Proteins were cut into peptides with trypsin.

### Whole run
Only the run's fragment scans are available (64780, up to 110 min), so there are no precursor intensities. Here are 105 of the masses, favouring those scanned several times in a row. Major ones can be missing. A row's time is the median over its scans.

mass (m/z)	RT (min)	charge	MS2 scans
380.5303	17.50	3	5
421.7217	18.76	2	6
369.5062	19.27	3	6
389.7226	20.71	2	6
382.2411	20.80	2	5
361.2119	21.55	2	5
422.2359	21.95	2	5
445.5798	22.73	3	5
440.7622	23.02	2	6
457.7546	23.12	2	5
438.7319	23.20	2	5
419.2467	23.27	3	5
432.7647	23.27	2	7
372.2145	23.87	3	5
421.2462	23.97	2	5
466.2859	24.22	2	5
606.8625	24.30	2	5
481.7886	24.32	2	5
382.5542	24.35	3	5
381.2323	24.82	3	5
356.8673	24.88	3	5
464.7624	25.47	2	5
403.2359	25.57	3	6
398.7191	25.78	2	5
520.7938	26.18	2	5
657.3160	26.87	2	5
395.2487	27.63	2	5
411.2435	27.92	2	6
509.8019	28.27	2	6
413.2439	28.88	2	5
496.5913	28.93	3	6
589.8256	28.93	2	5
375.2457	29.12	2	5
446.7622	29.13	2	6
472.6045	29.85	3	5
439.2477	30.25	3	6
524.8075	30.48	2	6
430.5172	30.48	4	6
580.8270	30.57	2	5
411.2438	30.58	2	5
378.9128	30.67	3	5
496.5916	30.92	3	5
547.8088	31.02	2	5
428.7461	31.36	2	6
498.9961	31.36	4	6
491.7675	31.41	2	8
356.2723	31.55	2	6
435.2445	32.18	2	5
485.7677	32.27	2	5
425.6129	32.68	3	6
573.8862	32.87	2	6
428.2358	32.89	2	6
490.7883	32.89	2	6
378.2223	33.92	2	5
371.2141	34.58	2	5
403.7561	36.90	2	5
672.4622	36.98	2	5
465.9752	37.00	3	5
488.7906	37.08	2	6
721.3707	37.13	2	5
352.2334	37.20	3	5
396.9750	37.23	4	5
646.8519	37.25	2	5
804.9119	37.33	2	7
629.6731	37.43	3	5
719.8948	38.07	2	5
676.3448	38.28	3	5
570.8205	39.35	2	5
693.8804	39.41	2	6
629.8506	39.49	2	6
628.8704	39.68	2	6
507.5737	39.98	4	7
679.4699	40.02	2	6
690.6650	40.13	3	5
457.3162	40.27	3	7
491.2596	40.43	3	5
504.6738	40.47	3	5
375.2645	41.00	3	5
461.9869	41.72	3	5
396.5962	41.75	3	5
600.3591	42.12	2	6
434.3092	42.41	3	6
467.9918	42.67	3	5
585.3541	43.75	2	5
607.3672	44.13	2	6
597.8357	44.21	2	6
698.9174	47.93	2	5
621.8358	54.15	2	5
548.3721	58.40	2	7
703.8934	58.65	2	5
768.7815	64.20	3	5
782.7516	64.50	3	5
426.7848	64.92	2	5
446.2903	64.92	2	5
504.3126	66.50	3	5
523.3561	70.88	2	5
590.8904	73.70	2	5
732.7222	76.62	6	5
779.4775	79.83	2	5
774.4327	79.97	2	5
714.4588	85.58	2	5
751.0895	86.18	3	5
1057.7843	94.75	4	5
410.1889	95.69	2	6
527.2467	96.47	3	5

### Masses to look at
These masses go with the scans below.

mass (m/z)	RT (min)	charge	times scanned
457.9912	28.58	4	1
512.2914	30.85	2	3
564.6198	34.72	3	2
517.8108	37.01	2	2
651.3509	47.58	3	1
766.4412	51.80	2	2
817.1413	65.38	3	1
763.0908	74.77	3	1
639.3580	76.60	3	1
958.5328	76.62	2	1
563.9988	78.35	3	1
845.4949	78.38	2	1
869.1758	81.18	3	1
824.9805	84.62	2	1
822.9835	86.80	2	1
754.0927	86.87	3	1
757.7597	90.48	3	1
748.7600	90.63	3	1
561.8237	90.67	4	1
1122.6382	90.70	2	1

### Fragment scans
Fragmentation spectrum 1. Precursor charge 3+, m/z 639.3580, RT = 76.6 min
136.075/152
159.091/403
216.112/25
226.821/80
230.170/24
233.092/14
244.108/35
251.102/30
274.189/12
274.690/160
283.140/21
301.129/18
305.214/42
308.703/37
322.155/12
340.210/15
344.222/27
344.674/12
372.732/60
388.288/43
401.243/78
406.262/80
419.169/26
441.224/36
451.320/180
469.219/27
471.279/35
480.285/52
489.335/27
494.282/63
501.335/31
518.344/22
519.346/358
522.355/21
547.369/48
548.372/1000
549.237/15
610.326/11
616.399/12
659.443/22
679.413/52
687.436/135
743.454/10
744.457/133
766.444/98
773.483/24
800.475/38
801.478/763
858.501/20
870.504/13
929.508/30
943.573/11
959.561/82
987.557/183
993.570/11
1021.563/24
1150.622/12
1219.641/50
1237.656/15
Leading candidate: [TMTpro]-TLPAGGWYSMPK[TMTpro]
Est. probability: 0.99
Annotation:
- 451.320: y(1)
- 548.372: y(2)
- 274.690: y(2)^2
- 679.413: y(3)
- 340.210: y(3)^2
- 766.444: y(4)
- 929.508: y(5)
- 406.262: b(1)
- 519.346: b(2)
- 616.399: b(3)
- 687.436: b(4)
- 744.457: b(5)
- 801.478: b(6)
- 987.557: b(7)
- 1150.622: b(8)
- 1237.656: b(9)
- 501.335: b(2)-H2O
- 1219.641: b(9)-H2O
- 659.443: a(4)
- 773.483: a(6)
- 959.561: a(7)
- 216.112: internal-GW-CO
- 233.092: internal-YS-H2O
- 244.108: internal-GW
- 251.102: internal-YS
- 283.140: internal-PAGG
- 301.129: internal-GGW
- 469.219: internal-PAGGW
- 136.075: immonium Y
- 159.091: immonium W
- 305.214: intact tag

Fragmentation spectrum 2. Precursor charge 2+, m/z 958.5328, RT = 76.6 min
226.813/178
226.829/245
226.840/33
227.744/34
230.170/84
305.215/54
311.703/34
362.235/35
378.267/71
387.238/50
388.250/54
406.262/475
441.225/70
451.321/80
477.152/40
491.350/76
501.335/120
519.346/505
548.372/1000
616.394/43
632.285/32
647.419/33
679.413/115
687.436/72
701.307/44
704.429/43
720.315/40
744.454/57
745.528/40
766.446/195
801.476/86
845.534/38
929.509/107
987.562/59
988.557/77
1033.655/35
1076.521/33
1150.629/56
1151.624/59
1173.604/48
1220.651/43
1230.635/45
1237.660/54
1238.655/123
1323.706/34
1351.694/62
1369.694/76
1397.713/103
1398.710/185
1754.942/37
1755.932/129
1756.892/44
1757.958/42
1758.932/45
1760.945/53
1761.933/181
The same neutral mass as scan 1, at another charge and at about the same time. Shared peaks include that scan's b(7), b(8), b(9), y(1), y(2), y(3), y(4) and y(5).
Leading candidate: [TMTpro]-TLPAGGWYSMPK[TMTpro]
Est. probability: 0.99
Annotation:
- 451.321: y(1)
- 548.372: y(2)
- 679.413: y(3)
- 766.446: y(4)
- 929.509: y(5)
- 1397.713: y(10)
- 406.262: b(1)
- 519.346: b(2)
- 616.394: b(3)
- 687.436: b(4)
- 744.454: b(5)
- 801.476: b(6)
- 987.562: b(7)
- 1150.629: b(8)
- 1237.660: b(9)
- 501.335: b(2)-H2O
- 378.267: a(1)
- 491.350: a(2)
- 632.285: internal-PAGGWY
- 305.215: intact tag
- 1151.624: b(8) isotope

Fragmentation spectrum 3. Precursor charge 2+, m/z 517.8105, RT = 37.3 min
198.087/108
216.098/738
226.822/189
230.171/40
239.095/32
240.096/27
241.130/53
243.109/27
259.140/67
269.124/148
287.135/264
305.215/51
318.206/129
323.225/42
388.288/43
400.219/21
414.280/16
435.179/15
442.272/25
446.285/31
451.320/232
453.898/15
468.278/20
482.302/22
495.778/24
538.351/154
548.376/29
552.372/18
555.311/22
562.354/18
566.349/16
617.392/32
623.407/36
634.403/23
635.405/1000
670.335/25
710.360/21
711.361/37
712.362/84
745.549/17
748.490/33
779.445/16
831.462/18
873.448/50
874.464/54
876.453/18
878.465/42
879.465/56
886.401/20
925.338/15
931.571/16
Leading candidate: NTAIPSK[TMTpro]
Est. probability: 0.98
Annotation:
- 451.320: y(1)
- 538.351: y(2)
- 635.405: y(3)
- 748.490: y(4)
- 216.098: b(2)
- 287.135: b(3)
- 400.219: b(4)
- 617.392: y(3)-H2O
- 198.087: b(2)-H2O
- 269.124: b(3)-H2O
- 259.140: a(3)
- 305.215: intact tag

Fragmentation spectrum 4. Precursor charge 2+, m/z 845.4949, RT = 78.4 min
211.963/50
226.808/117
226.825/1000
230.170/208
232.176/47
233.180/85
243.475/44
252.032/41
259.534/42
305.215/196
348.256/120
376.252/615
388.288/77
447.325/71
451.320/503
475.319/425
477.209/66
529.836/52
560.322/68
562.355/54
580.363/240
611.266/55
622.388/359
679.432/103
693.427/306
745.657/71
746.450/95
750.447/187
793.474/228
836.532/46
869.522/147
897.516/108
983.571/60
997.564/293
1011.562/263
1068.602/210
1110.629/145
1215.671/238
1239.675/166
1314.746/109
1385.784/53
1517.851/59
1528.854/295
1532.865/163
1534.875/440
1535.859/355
Leading candidate: [TMTpro]-AVFAGFNVEK[TMTpro]
Est. probability: 0.99
Annotation:
- 451.320: y(1)
- 580.363: y(2)
- 679.432: y(3)
- 793.474: y(4)
- 997.564: y(6)
- 1068.602: y(7)
- 1215.671: y(8)
- 1314.746: y(9)
- 376.252: b(1)
- 475.319: b(2)
- 622.388: b(3)
- 693.427: b(4)
- 750.447: b(5)
- 897.516: b(6)
- 1011.562: b(7)
- 1110.629: b(8)
- 1239.675: b(9)
- 562.355: y(2)-H2O
- 348.256: a(1)
- 447.325: a(2)
- 869.522: a(6)
- 983.571: a(7)
- 305.215: intact tag

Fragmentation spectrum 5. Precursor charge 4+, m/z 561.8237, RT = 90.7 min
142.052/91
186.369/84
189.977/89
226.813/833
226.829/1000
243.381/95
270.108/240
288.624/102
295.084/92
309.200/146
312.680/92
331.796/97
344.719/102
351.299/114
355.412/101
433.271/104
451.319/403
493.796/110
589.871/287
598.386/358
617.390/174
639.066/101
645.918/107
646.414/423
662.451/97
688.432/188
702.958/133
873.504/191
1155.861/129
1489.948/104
Leading candidate: [TMTpro]-QLAAANIFPGDMLFK[TMTpro]
Est. probability: 0.90
Annotation:
- 451.319: y(1)
- 598.386: y(2)
- 433.271: b(1)
- 617.390: b(3)
- 688.432: b(4)
- 873.504: b(6)
- 270.108: internal-PGD

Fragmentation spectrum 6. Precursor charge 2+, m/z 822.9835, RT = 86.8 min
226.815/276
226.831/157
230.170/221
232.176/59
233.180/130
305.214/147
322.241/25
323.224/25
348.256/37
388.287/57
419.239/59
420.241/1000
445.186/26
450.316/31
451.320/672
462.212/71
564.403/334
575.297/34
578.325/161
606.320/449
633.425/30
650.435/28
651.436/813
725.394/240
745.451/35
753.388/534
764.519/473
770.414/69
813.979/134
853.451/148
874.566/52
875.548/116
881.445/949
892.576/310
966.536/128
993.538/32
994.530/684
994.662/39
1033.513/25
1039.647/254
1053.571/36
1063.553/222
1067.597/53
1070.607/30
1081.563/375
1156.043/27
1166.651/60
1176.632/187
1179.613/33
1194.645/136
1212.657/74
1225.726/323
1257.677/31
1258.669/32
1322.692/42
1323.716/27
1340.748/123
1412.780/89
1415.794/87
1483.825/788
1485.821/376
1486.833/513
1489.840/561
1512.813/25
Leading candidate: [TMTpro]-DWFQLSLK[TMTpro]
Est. probability: 0.99
Annotation:
- 451.320: y(1)
- 564.403: y(2)
- 651.436: y(3)
- 764.519: y(4)
- 892.576: y(5)
- 1039.647: y(6)
- 1225.726: y(7)
- 420.241: b(1)
- 606.320: b(2)
- 753.388: b(3)
- 881.445: b(4)
- 994.530: b(5)
- 1081.563: b(6)
- 1194.645: b(7)
- 633.425: y(3)-H2O
- 874.566: y(5)-H2O
- 875.548: y(5)-NH3
- 1063.553: b(6)-H2O
- 1176.632: b(7)-H2O
- 578.325: a(2)
- 725.394: a(3)
- 853.451: a(4)
- 966.536: a(5)
- 1053.571: a(6)
- 1166.651: a(7)
- 813.979: prec-H2O^2
- 462.212: internal-WFQ
- 575.297: internal-WFQL
- 305.214: intact tag

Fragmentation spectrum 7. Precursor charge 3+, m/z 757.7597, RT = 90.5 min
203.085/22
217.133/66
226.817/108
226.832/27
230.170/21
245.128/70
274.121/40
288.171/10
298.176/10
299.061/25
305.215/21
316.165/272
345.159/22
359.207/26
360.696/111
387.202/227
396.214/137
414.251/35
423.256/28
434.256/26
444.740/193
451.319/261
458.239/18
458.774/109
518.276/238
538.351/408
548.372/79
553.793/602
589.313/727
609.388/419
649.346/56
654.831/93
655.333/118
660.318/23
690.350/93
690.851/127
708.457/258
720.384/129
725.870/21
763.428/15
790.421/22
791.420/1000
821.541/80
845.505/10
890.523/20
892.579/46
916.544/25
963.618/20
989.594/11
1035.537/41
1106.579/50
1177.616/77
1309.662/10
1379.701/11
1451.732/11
Leading candidate: [TMTpro]-ESQAAPFAAMAALVASK[TMTpro]
Est. probability: 0.99
Annotation:
- 451.319: y(1)
- 538.351: y(2)
- 609.388: y(3)
- 708.457: y(4)
- 821.541: y(5)
- 892.579: y(6)
- 963.618: y(7)
- 434.256: b(1)
- 649.346: b(3)
- 720.384: b(4)
- 791.420: b(5)
- 1035.537: b(7)
- 1106.579: b(8)
- 1177.616: b(9)
- 1379.701: b(11)
- 763.428: a(5)
- 203.085: internal-AM
- 217.133: internal-PF-CO
- 245.128: internal-PF
- 274.121: internal-AAM
- 316.165: internal-APF
- 345.159: internal-AAMA
- 387.202: internal-AAPF
- 305.215: intact tag

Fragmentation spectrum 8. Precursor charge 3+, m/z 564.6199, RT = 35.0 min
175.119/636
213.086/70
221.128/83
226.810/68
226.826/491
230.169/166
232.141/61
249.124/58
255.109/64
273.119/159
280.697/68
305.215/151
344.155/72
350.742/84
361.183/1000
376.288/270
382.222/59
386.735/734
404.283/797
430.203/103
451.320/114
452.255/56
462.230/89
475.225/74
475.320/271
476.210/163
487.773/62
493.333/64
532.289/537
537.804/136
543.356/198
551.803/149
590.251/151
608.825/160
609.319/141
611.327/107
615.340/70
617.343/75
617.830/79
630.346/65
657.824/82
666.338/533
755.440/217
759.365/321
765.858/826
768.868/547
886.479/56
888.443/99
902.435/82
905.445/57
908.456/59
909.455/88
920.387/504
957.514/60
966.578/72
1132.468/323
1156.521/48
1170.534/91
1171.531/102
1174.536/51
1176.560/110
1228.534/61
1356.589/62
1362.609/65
Leading candidate: [TMTpro]-VRPDMAQNN[Deamidated]ADR
Est. probability: 0.99
Annotation:
- 175.119: y(1)
- 361.183: y(3)
- 476.210: y(4)
- 590.251: y(5)
- 920.387: y(8)
- 1132.468: y(10)
- 404.283: b(1)
- 280.697: b(2)^2
- 386.735: b(4)^2
- 452.255: b(5)^2
- 487.773: b(6)^2
- 551.803: b(7)^2
- 608.825: b(8)^2
- 666.338: b(9)^2
- 759.365: b(11)^2
- 273.119: y(2)-NH3
- 344.155: y(3)-NH3
- 543.356: b(2)-NH3
- 755.440: b(4)-NH3
- 886.479: b(5)-NH3
- 957.514: b(6)-NH3
- 657.824: b(9)-NH3^2
- 376.288: a(1)
- 213.086: internal-PD
- 305.215: intact tag

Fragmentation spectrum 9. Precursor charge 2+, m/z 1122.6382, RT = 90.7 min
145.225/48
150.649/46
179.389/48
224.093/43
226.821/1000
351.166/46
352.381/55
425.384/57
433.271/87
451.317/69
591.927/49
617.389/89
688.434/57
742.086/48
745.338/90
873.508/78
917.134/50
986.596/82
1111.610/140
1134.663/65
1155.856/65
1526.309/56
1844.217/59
The same neutral mass as scan 5, in a different charge state and at about the same time. Recurring here: scan 5's b(1), b(3), b(4), b(6) and y(1).
Leading candidate: [TMTpro]-QLAAANIFPGDMLFK[TMTpro]
Est. probability: 0.99
Annotation:
- 451.317: y(1)
- 1111.610: y(7)
- 433.271: b(1)
- 617.389: b(3)
- 688.434: b(4)
- 873.508: b(6)
- 986.596: b(7)

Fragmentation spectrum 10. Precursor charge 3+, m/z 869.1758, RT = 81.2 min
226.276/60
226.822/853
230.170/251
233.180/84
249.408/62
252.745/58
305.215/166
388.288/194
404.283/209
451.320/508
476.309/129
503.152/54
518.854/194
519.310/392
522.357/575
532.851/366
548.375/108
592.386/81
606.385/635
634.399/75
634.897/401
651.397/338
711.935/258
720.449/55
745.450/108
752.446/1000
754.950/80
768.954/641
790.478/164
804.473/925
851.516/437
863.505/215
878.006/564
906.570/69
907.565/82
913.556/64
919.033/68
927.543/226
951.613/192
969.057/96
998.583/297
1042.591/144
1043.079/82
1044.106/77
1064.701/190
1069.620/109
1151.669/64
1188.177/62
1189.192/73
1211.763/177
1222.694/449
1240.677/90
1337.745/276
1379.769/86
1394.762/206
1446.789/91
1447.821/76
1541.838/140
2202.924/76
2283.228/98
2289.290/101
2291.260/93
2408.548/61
Leading candidate: [TMTpro]-VDK[TMTpro]IFGPGNAFVTEAK[TMTpro]
Est. probability: 0.99
Annotation:
- 451.320: y(1)
- 522.357: y(2)
- 651.397: y(3)
- 752.446: y(4)
- 851.516: y(5)
- 998.583: y(6)
- 1069.620: y(7)
- 1240.677: y(9)
- 1337.745: y(10)
- 1394.762: y(11)
- 1541.838: y(12)
- 1044.106: y(14)^2
- 404.283: b(1)
- 519.310: b(2)
- 951.613: b(3)
- 476.309: b(3)^2
- 1064.701: b(4)
- 532.851: b(4)^2
- 1211.763: b(5)
- 606.385: b(5)^2
- 634.897: b(6)^2
- 711.935: b(8)^2
- 768.954: b(9)^2
- 804.473: b(10)^2
- 878.006: b(11)^2
- 927.543: b(12)^2
- 1042.591: b(14)^2
- 919.033: b(12)-NH3^2
- 969.057: b(13)-H2O^2
- 863.505: prec-NH3^3
- 305.215: intact tag

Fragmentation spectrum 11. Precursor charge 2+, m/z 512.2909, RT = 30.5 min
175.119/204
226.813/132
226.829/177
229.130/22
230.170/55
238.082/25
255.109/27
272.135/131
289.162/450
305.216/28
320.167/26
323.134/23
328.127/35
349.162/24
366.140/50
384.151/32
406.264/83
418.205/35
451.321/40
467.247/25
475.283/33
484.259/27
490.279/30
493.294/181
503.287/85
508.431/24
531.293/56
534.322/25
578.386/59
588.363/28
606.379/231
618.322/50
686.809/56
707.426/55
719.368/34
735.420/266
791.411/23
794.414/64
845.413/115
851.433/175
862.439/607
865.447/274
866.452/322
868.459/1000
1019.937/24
Leading candidate: [TMTpro]-TSIEGGR
Est. probability: 0.98
Annotation:
- 175.119: y(1)
- 289.162: y(3)
- 418.205: y(4)
- 531.293: y(5)
- 618.322: y(6)
- 406.264: b(1)
- 493.294: b(2)
- 606.379: b(3)
- 735.420: b(4)
- 272.135: y(3)-NH3
- 475.283: b(2)-H2O
- 588.363: b(3)-H2O
- 578.386: a(3)
- 707.426: a(4)
- 503.287: prec-H2O^2
- 305.216: intact tag

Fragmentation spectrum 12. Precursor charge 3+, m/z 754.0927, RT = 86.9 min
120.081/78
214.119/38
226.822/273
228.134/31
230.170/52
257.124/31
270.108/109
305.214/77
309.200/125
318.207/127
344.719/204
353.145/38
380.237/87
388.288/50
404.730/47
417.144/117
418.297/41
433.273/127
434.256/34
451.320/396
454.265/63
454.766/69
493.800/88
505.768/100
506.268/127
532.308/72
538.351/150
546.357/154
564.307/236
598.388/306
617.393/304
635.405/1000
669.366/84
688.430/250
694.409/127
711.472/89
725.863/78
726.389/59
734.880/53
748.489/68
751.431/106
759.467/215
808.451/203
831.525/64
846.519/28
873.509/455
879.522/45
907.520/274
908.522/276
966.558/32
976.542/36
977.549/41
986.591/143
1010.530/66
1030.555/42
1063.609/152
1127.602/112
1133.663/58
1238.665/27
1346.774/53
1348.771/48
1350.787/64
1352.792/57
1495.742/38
Relative to scan 5, this peptide measures about 15.99 Da heavier. Recurring here: that scan's b(1), b(3), b(4), b(6), y(1) and y(2).
Leading candidate: [TMTpro]-QLAAANIFPGDM[Oxidation]LFK[TMTpro]
Est. probability: 0.99
Annotation:
- 451.320: y(1)
- 598.388: y(2)
- 711.472: y(3)
- 1030.555: y(6)
- 1127.602: y(7)
- 564.307: y(7)^2
- 433.273: b(1)
- 546.357: b(2)
- 617.393: b(3)
- 688.430: b(4)
- 759.467: b(5)
- 873.509: b(6)
- 986.591: b(7)
- 1133.663: b(8)
- 966.558: y(6)-CH4SO
- 1063.609: y(7)-CH4SO
- 532.308: y(7)-CH4SO^2
- 214.119: internal-AAA
- 257.124: internal-AAN
- 270.108: internal-PGD
- 417.144: internal-PGDM[Oxidation]
- 120.081: immonium F
- 305.214: intact tag

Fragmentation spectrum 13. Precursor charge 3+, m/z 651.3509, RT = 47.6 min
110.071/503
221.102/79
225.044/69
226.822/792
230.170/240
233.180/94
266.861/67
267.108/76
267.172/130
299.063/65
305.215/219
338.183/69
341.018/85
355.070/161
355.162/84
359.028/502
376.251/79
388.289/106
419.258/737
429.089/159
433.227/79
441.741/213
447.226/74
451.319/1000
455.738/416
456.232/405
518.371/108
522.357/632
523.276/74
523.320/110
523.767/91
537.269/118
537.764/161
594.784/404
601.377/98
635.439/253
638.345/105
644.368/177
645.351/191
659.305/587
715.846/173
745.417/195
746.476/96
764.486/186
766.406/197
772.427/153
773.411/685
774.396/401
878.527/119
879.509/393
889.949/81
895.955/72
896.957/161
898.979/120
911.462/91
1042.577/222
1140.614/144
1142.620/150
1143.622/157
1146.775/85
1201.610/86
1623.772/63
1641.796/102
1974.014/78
Leading candidate: [TMTpro]-NPQEHYN[Deamidated]ELAK[TMTpro]
Est. probability: 0.98
Annotation:
- 451.319: y(1)
- 522.357: y(2)
- 635.439: y(3)
- 764.486: y(4)
- 879.509: y(5)
- 1042.577: y(6)
- 419.258: b(1)
- 644.368: b(3)
- 773.411: b(4)
- 455.738: b(5)^2
- 537.269: b(6)^2
- 594.784: b(7)^2
- 659.305: b(8)^2
- 715.846: b(9)^2
- 746.476: y(4)-H2O
- 447.226: b(5)-NH3^2
- 745.417: a(4)
- 645.351: prec-H2O^3
- 267.108: internal-EH
- 355.162: internal-PQE
- 110.071: immonium H
- 305.215: intact tag

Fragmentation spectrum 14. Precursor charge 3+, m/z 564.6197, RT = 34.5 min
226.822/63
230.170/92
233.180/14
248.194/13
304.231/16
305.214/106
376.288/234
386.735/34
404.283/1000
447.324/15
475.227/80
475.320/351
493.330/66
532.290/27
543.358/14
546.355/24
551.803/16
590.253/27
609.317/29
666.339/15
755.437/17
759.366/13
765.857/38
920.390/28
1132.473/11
Same precursor as scan 8 and at about the same time. A modification may sit on another residue here, which would move the fragments between the two sites. The peaks in common include scan 8's b(1), b(4)^2, b(7)^2, b(9)^2, b(11)^2, y(5), y(8) and y(10).
Leading candidate: [TMTpro]-VRPDMAQN[Deamidated]NADR
Est. probability: 0.99
Annotation:
- 475.227: y(4)
- 590.253: y(5)
- 920.390: y(8)
- 1132.473: y(10)
- 404.283: b(1)
- 386.735: b(4)^2
- 551.803: b(7)^2
- 609.317: b(8)^2
- 666.339: b(9)^2
- 759.366: b(11)^2
- 543.358: b(2)-NH3
- 755.437: b(4)-NH3
- 376.288: a(1)
- 305.214: intact tag

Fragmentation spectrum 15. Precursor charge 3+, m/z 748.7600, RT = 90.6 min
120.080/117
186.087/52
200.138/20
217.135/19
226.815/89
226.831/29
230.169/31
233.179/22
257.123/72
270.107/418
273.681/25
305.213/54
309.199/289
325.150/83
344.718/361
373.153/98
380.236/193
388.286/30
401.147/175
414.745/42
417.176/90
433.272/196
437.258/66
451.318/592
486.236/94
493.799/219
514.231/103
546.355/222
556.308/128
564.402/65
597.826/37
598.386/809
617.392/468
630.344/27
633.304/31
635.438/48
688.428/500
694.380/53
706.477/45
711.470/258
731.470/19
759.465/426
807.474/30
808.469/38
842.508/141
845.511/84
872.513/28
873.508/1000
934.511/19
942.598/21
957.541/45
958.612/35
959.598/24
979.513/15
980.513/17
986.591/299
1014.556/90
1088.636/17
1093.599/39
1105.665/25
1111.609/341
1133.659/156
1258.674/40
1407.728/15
The same neutral mass as scan 9, in a different charge state and at about the same time. The peaks in common include scan 9's b(1), b(3), b(4), b(6), b(7), y(1) and y(7).
Leading candidate: [TMTpro]-QLAAANIFPGDMLFK[TMTpro]
Est. probability: 0.99
Annotation:
- 451.318: y(1)
- 598.386: y(2)
- 711.470: y(3)
- 842.508: y(4)
- 957.541: y(5)
- 1014.556: y(6)
- 1111.609: y(7)
- 556.308: y(7)^2
- 1258.674: y(8)
- 433.272: b(1)
- 546.355: b(2)
- 617.392: b(3)
- 688.428: b(4)
- 759.465: b(5)
- 873.508: b(6)
- 986.591: b(7)
- 1133.659: b(8)
- 1093.599: y(7)-H2O
- 731.470: a(5)
- 845.511: a(6)
- 1105.665: a(8)
- 186.087: internal-AN
- 257.123: internal-AAN
- 270.107: internal-PGD
- 401.147: internal-PGDM
- 417.176: internal-FPGD
- 514.231: internal-PGDML
- 120.080: immonium F
- 305.213: intact tag

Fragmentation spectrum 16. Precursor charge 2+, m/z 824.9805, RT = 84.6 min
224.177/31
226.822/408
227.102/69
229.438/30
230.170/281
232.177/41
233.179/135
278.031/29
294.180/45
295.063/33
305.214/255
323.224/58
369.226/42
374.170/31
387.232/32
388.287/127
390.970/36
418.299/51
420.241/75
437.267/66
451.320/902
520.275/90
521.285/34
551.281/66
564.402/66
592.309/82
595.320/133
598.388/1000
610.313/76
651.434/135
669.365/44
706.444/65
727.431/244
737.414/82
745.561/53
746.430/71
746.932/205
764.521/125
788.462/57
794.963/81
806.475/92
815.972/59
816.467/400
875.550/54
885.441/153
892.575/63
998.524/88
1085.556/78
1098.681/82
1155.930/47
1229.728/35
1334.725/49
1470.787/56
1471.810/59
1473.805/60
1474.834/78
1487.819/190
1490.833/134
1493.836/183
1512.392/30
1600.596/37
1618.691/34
Against scan 6, this peptide measures about 3.99 Da heavier. The peaks in common include scan 6's b(1), y(1), y(2), y(3), y(4) and y(5). Moved by the same mass: scan 6's b(2) to 610.313, b(4) to 885.441, b(5) to 998.524, b(6) to 1085.556, y(7) to 1229.728.
Leading candidate: [TMTpro]-DW[Trp->Kynurenin]FQLSLK[TMTpro]
Est. probability: 0.90
Annotation:
- 451.320: y(1)
- 564.402: y(2)
- 651.434: y(3)
- 764.521: y(4)
- 892.575: y(5)
- 1229.728: y(7)
- 420.241: b(1)
- 610.313: b(2)
- 885.441: b(4)
- 998.524: b(5)
- 1085.556: b(6)
- 875.550: y(5)-NH3
- 592.309: b(2)-H2O
- 815.972: prec-H2O^2
- 816.467: prec-NH3^2
- 305.214: intact tag

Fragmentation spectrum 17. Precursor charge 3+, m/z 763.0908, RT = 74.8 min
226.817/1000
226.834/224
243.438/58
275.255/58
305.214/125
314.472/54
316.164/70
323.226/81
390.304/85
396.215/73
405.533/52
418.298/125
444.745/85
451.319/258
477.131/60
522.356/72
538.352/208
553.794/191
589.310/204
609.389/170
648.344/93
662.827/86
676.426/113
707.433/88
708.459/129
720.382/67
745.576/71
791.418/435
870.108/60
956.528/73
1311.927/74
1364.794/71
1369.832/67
Against scan 7, the neutral mass is about 15.99 Da heavier. Shared peaks include scan 7's b(4), b(5), y(1), y(2), y(3) and y(4).
Leading candidate: [TMTpro]-ESQAAPFAAM[Oxidation]AALVASK[TMTpro]
Est. probability: 0.90
Annotation:
- 451.319: y(1)
- 538.352: y(2)
- 609.389: y(3)
- 708.459: y(4)
- 720.382: b(4)
- 791.418: b(5)
- 316.164: internal-APF
- 305.214: intact tag

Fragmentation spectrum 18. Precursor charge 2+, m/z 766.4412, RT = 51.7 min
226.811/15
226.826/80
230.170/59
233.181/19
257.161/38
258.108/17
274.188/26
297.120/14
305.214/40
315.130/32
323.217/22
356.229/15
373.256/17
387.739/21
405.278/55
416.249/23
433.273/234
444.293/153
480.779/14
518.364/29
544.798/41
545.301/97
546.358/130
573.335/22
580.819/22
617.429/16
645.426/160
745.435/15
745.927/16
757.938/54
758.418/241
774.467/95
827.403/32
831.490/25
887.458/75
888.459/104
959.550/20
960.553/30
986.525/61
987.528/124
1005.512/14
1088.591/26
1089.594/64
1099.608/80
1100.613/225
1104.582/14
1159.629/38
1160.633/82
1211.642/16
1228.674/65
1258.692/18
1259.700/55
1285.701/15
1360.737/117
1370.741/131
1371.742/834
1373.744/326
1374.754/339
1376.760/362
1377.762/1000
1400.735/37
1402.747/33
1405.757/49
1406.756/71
Leading candidate: [TMTpro]-QLVEGQEAVVR
Est. probability: 0.99
Annotation:
- 274.188: y(2)
- 373.256: y(3)
- 444.293: y(4)
- 573.335: y(5)
- 758.418: y(7)
- 887.458: y(8)
- 986.525: y(9)
- 1099.608: y(10)
- 433.273: b(1)
- 546.358: b(2)
- 645.426: b(3)
- 774.467: b(4)
- 831.490: b(5)
- 959.550: b(6)
- 1088.591: b(7)
- 1159.629: b(8)
- 1258.692: b(9)
- 257.161: y(2)-NH3
- 356.229: y(3)-NH3
- 405.278: a(1)
- 518.364: a(2)
- 617.429: a(3)
- 297.120: internal-EGQ-H2O
- 315.130: internal-EGQ
- 305.214: intact tag

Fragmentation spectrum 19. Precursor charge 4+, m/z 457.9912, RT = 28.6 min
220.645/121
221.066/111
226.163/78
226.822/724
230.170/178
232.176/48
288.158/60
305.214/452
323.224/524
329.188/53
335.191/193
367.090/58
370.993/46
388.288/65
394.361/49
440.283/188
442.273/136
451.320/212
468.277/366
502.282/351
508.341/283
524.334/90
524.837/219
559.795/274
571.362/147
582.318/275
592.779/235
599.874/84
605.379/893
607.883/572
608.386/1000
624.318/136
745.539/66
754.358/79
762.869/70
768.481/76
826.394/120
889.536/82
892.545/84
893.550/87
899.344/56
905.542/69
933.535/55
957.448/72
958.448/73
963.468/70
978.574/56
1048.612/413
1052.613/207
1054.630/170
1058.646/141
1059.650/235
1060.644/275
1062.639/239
Leading candidate: [TMTpro]-YNEDSRDHGK[TMTpro]
Est. probability: 0.99
Annotation:
- 451.320: y(1)
- 226.163: y(1)^2
- 508.341: y(2)
- 502.282: y(6)^2
- 335.191: y(6)^3
- 559.795: y(7)^2
- 624.318: y(8)^2
- 468.277: b(1)
- 582.318: b(2)
- 826.394: b(4)
- 592.779: b(7)^2
- 440.283: a(1)
- 305.214: intact tag

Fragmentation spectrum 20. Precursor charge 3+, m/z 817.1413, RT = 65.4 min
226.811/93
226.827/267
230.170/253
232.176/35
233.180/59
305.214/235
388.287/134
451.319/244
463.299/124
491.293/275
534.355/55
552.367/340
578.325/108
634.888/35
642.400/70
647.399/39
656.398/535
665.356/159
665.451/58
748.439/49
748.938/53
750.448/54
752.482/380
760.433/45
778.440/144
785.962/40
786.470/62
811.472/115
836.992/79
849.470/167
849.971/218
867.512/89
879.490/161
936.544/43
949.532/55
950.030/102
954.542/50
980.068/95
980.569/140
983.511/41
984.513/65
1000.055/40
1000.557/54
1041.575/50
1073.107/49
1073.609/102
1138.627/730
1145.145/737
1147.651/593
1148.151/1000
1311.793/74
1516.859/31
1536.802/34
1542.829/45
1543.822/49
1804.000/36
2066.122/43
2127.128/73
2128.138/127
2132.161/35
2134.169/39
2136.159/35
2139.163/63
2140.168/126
Leading candidate: [TMTpro]-WSSITK[TMTpro]PSSDSITK[TMTpro]
Est. probability: 0.99
Annotation:
- 451.319: y(1)
- 552.367: y(2)
- 665.451: y(3)
- 752.482: y(4)
- 867.512: y(5)
- 954.542: y(6)
- 1041.575: y(7)
- 1138.627: y(8)
- 785.962: y(9)^2
- 936.544: y(12)^2
- 980.068: y(13)^2
- 491.293: b(1)
- 578.325: b(2)
- 665.356: b(3)
- 778.440: b(4)
- 879.490: b(5)
- 1311.793: b(6)
- 656.398: b(6)^2
- 748.439: b(8)^2
- 849.470: b(10)^2
- 949.532: b(12)^2
- 1000.055: b(13)^2
- 534.355: y(2)-H2O
- 760.433: b(4)-H2O
- 647.399: b(6)-H2O^2
- 463.299: a(1)
- 750.448: a(4)
- 811.472: prec-NH3^3
- 305.214: intact tag
- 748.938: b(8)^2 isotope
- 786.470: y(9)^2 isotope
- 849.971: b(10)^2 isotope
- 950.030: b(12)^2 isotope
- 980.569: y(13)^2 isotope
- 1000.557: b(13)^2 isotope

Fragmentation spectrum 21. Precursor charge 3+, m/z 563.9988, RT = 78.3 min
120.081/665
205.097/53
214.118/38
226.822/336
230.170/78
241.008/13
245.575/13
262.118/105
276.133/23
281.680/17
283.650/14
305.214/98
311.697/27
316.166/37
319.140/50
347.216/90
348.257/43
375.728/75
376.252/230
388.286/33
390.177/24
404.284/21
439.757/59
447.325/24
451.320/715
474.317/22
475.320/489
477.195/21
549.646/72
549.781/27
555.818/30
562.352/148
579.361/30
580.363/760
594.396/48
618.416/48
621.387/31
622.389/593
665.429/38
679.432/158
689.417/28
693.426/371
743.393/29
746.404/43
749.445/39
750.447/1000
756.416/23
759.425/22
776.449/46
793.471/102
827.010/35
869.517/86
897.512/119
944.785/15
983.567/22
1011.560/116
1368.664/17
The same neutral mass as scan 4, at another charge and at about the same time. Recurring here: that scan's b(4), b(5), b(6), b(7), y(1), y(2), y(3) and y(4).
Leading candidate: [TMTpro]-AVFAGFNVEK[TMTpro]
Est. probability: 0.99
Annotation:
- 451.320: y(1)
- 580.363: y(2)
- 679.432: y(3)
- 793.471: y(4)
- 376.252: b(1)
- 475.320: b(2)
- 622.389: b(3)
- 693.426: b(4)
- 750.447: b(5)
- 897.512: b(6)
- 1011.560: b(7)
- 562.352: y(2)-H2O
- 281.680: y(2)-H2O^2
- 776.449: y(4)-NH3
- 348.257: a(1)
- 447.325: a(2)
- 594.396: a(3)
- 665.429: a(4)
- 869.517: a(6)
- 983.567: a(7)
- 205.097: internal-GF
- 214.118: internal-NV
- 262.118: internal-FN
- 276.133: internal-FAG
- 319.140: internal-GFN
- 390.177: internal-AGFN
- 120.081: immonium F
- 305.214: intact tag

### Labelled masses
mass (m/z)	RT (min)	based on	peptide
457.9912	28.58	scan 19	[TMTpro]-YNEDSRDHGK[TMTpro]
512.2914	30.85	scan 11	[TMTpro]-TSIEGGR
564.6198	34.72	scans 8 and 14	[TMTpro]-VRPDMAQN[Deamidated]NADR
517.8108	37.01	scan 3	NTAIPSK[TMTpro]
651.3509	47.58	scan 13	[TMTpro]-NPQEHYN[Deamidated]ELAK[TMTpro]
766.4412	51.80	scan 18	[TMTpro]-QLVEGQEAVVR
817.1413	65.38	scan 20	[TMTpro]-WSSITK[TMTpro]PSSDSITK[TMTpro]
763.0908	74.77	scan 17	[TMTpro]-ESQAAPFAAM[Oxidation]AALVASK[TMTpro]
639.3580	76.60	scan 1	[TMTpro]-TLPAGGWYSMPK[TMTpro]
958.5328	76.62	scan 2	[TMTpro]-TLPAGGWYSMPK[TMTpro]
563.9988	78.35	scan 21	[TMTpro]-AVFAGFNVEK[TMTpro]
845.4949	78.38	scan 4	[TMTpro]-AVFAGFNVEK[TMTpro]
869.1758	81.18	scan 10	[TMTpro]-VDK[TMTpro]IFGPGNAFVTEAK[TMTpro]
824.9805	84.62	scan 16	[TMTpro]-DW[Trp->Kynurenin]FQLSLK[TMTpro]
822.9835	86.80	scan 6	[TMTpro]-DWFQLSLK[TMTpro]
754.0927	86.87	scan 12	[TMTpro]-QLAAANIFPGDM[Oxidation]LFK[TMTpro]
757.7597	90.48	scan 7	[TMTpro]-ESQAAPFAAMAALVASK[TMTpro]
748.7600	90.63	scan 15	[TMTpro]-QLAAANIFPGDMLFK[TMTpro]
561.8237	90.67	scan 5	[TMTpro]-QLAAANIFPGDMLFK[TMTpro]
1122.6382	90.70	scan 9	[TMTpro]-QLAAANIFPGDMLFK[TMTpro]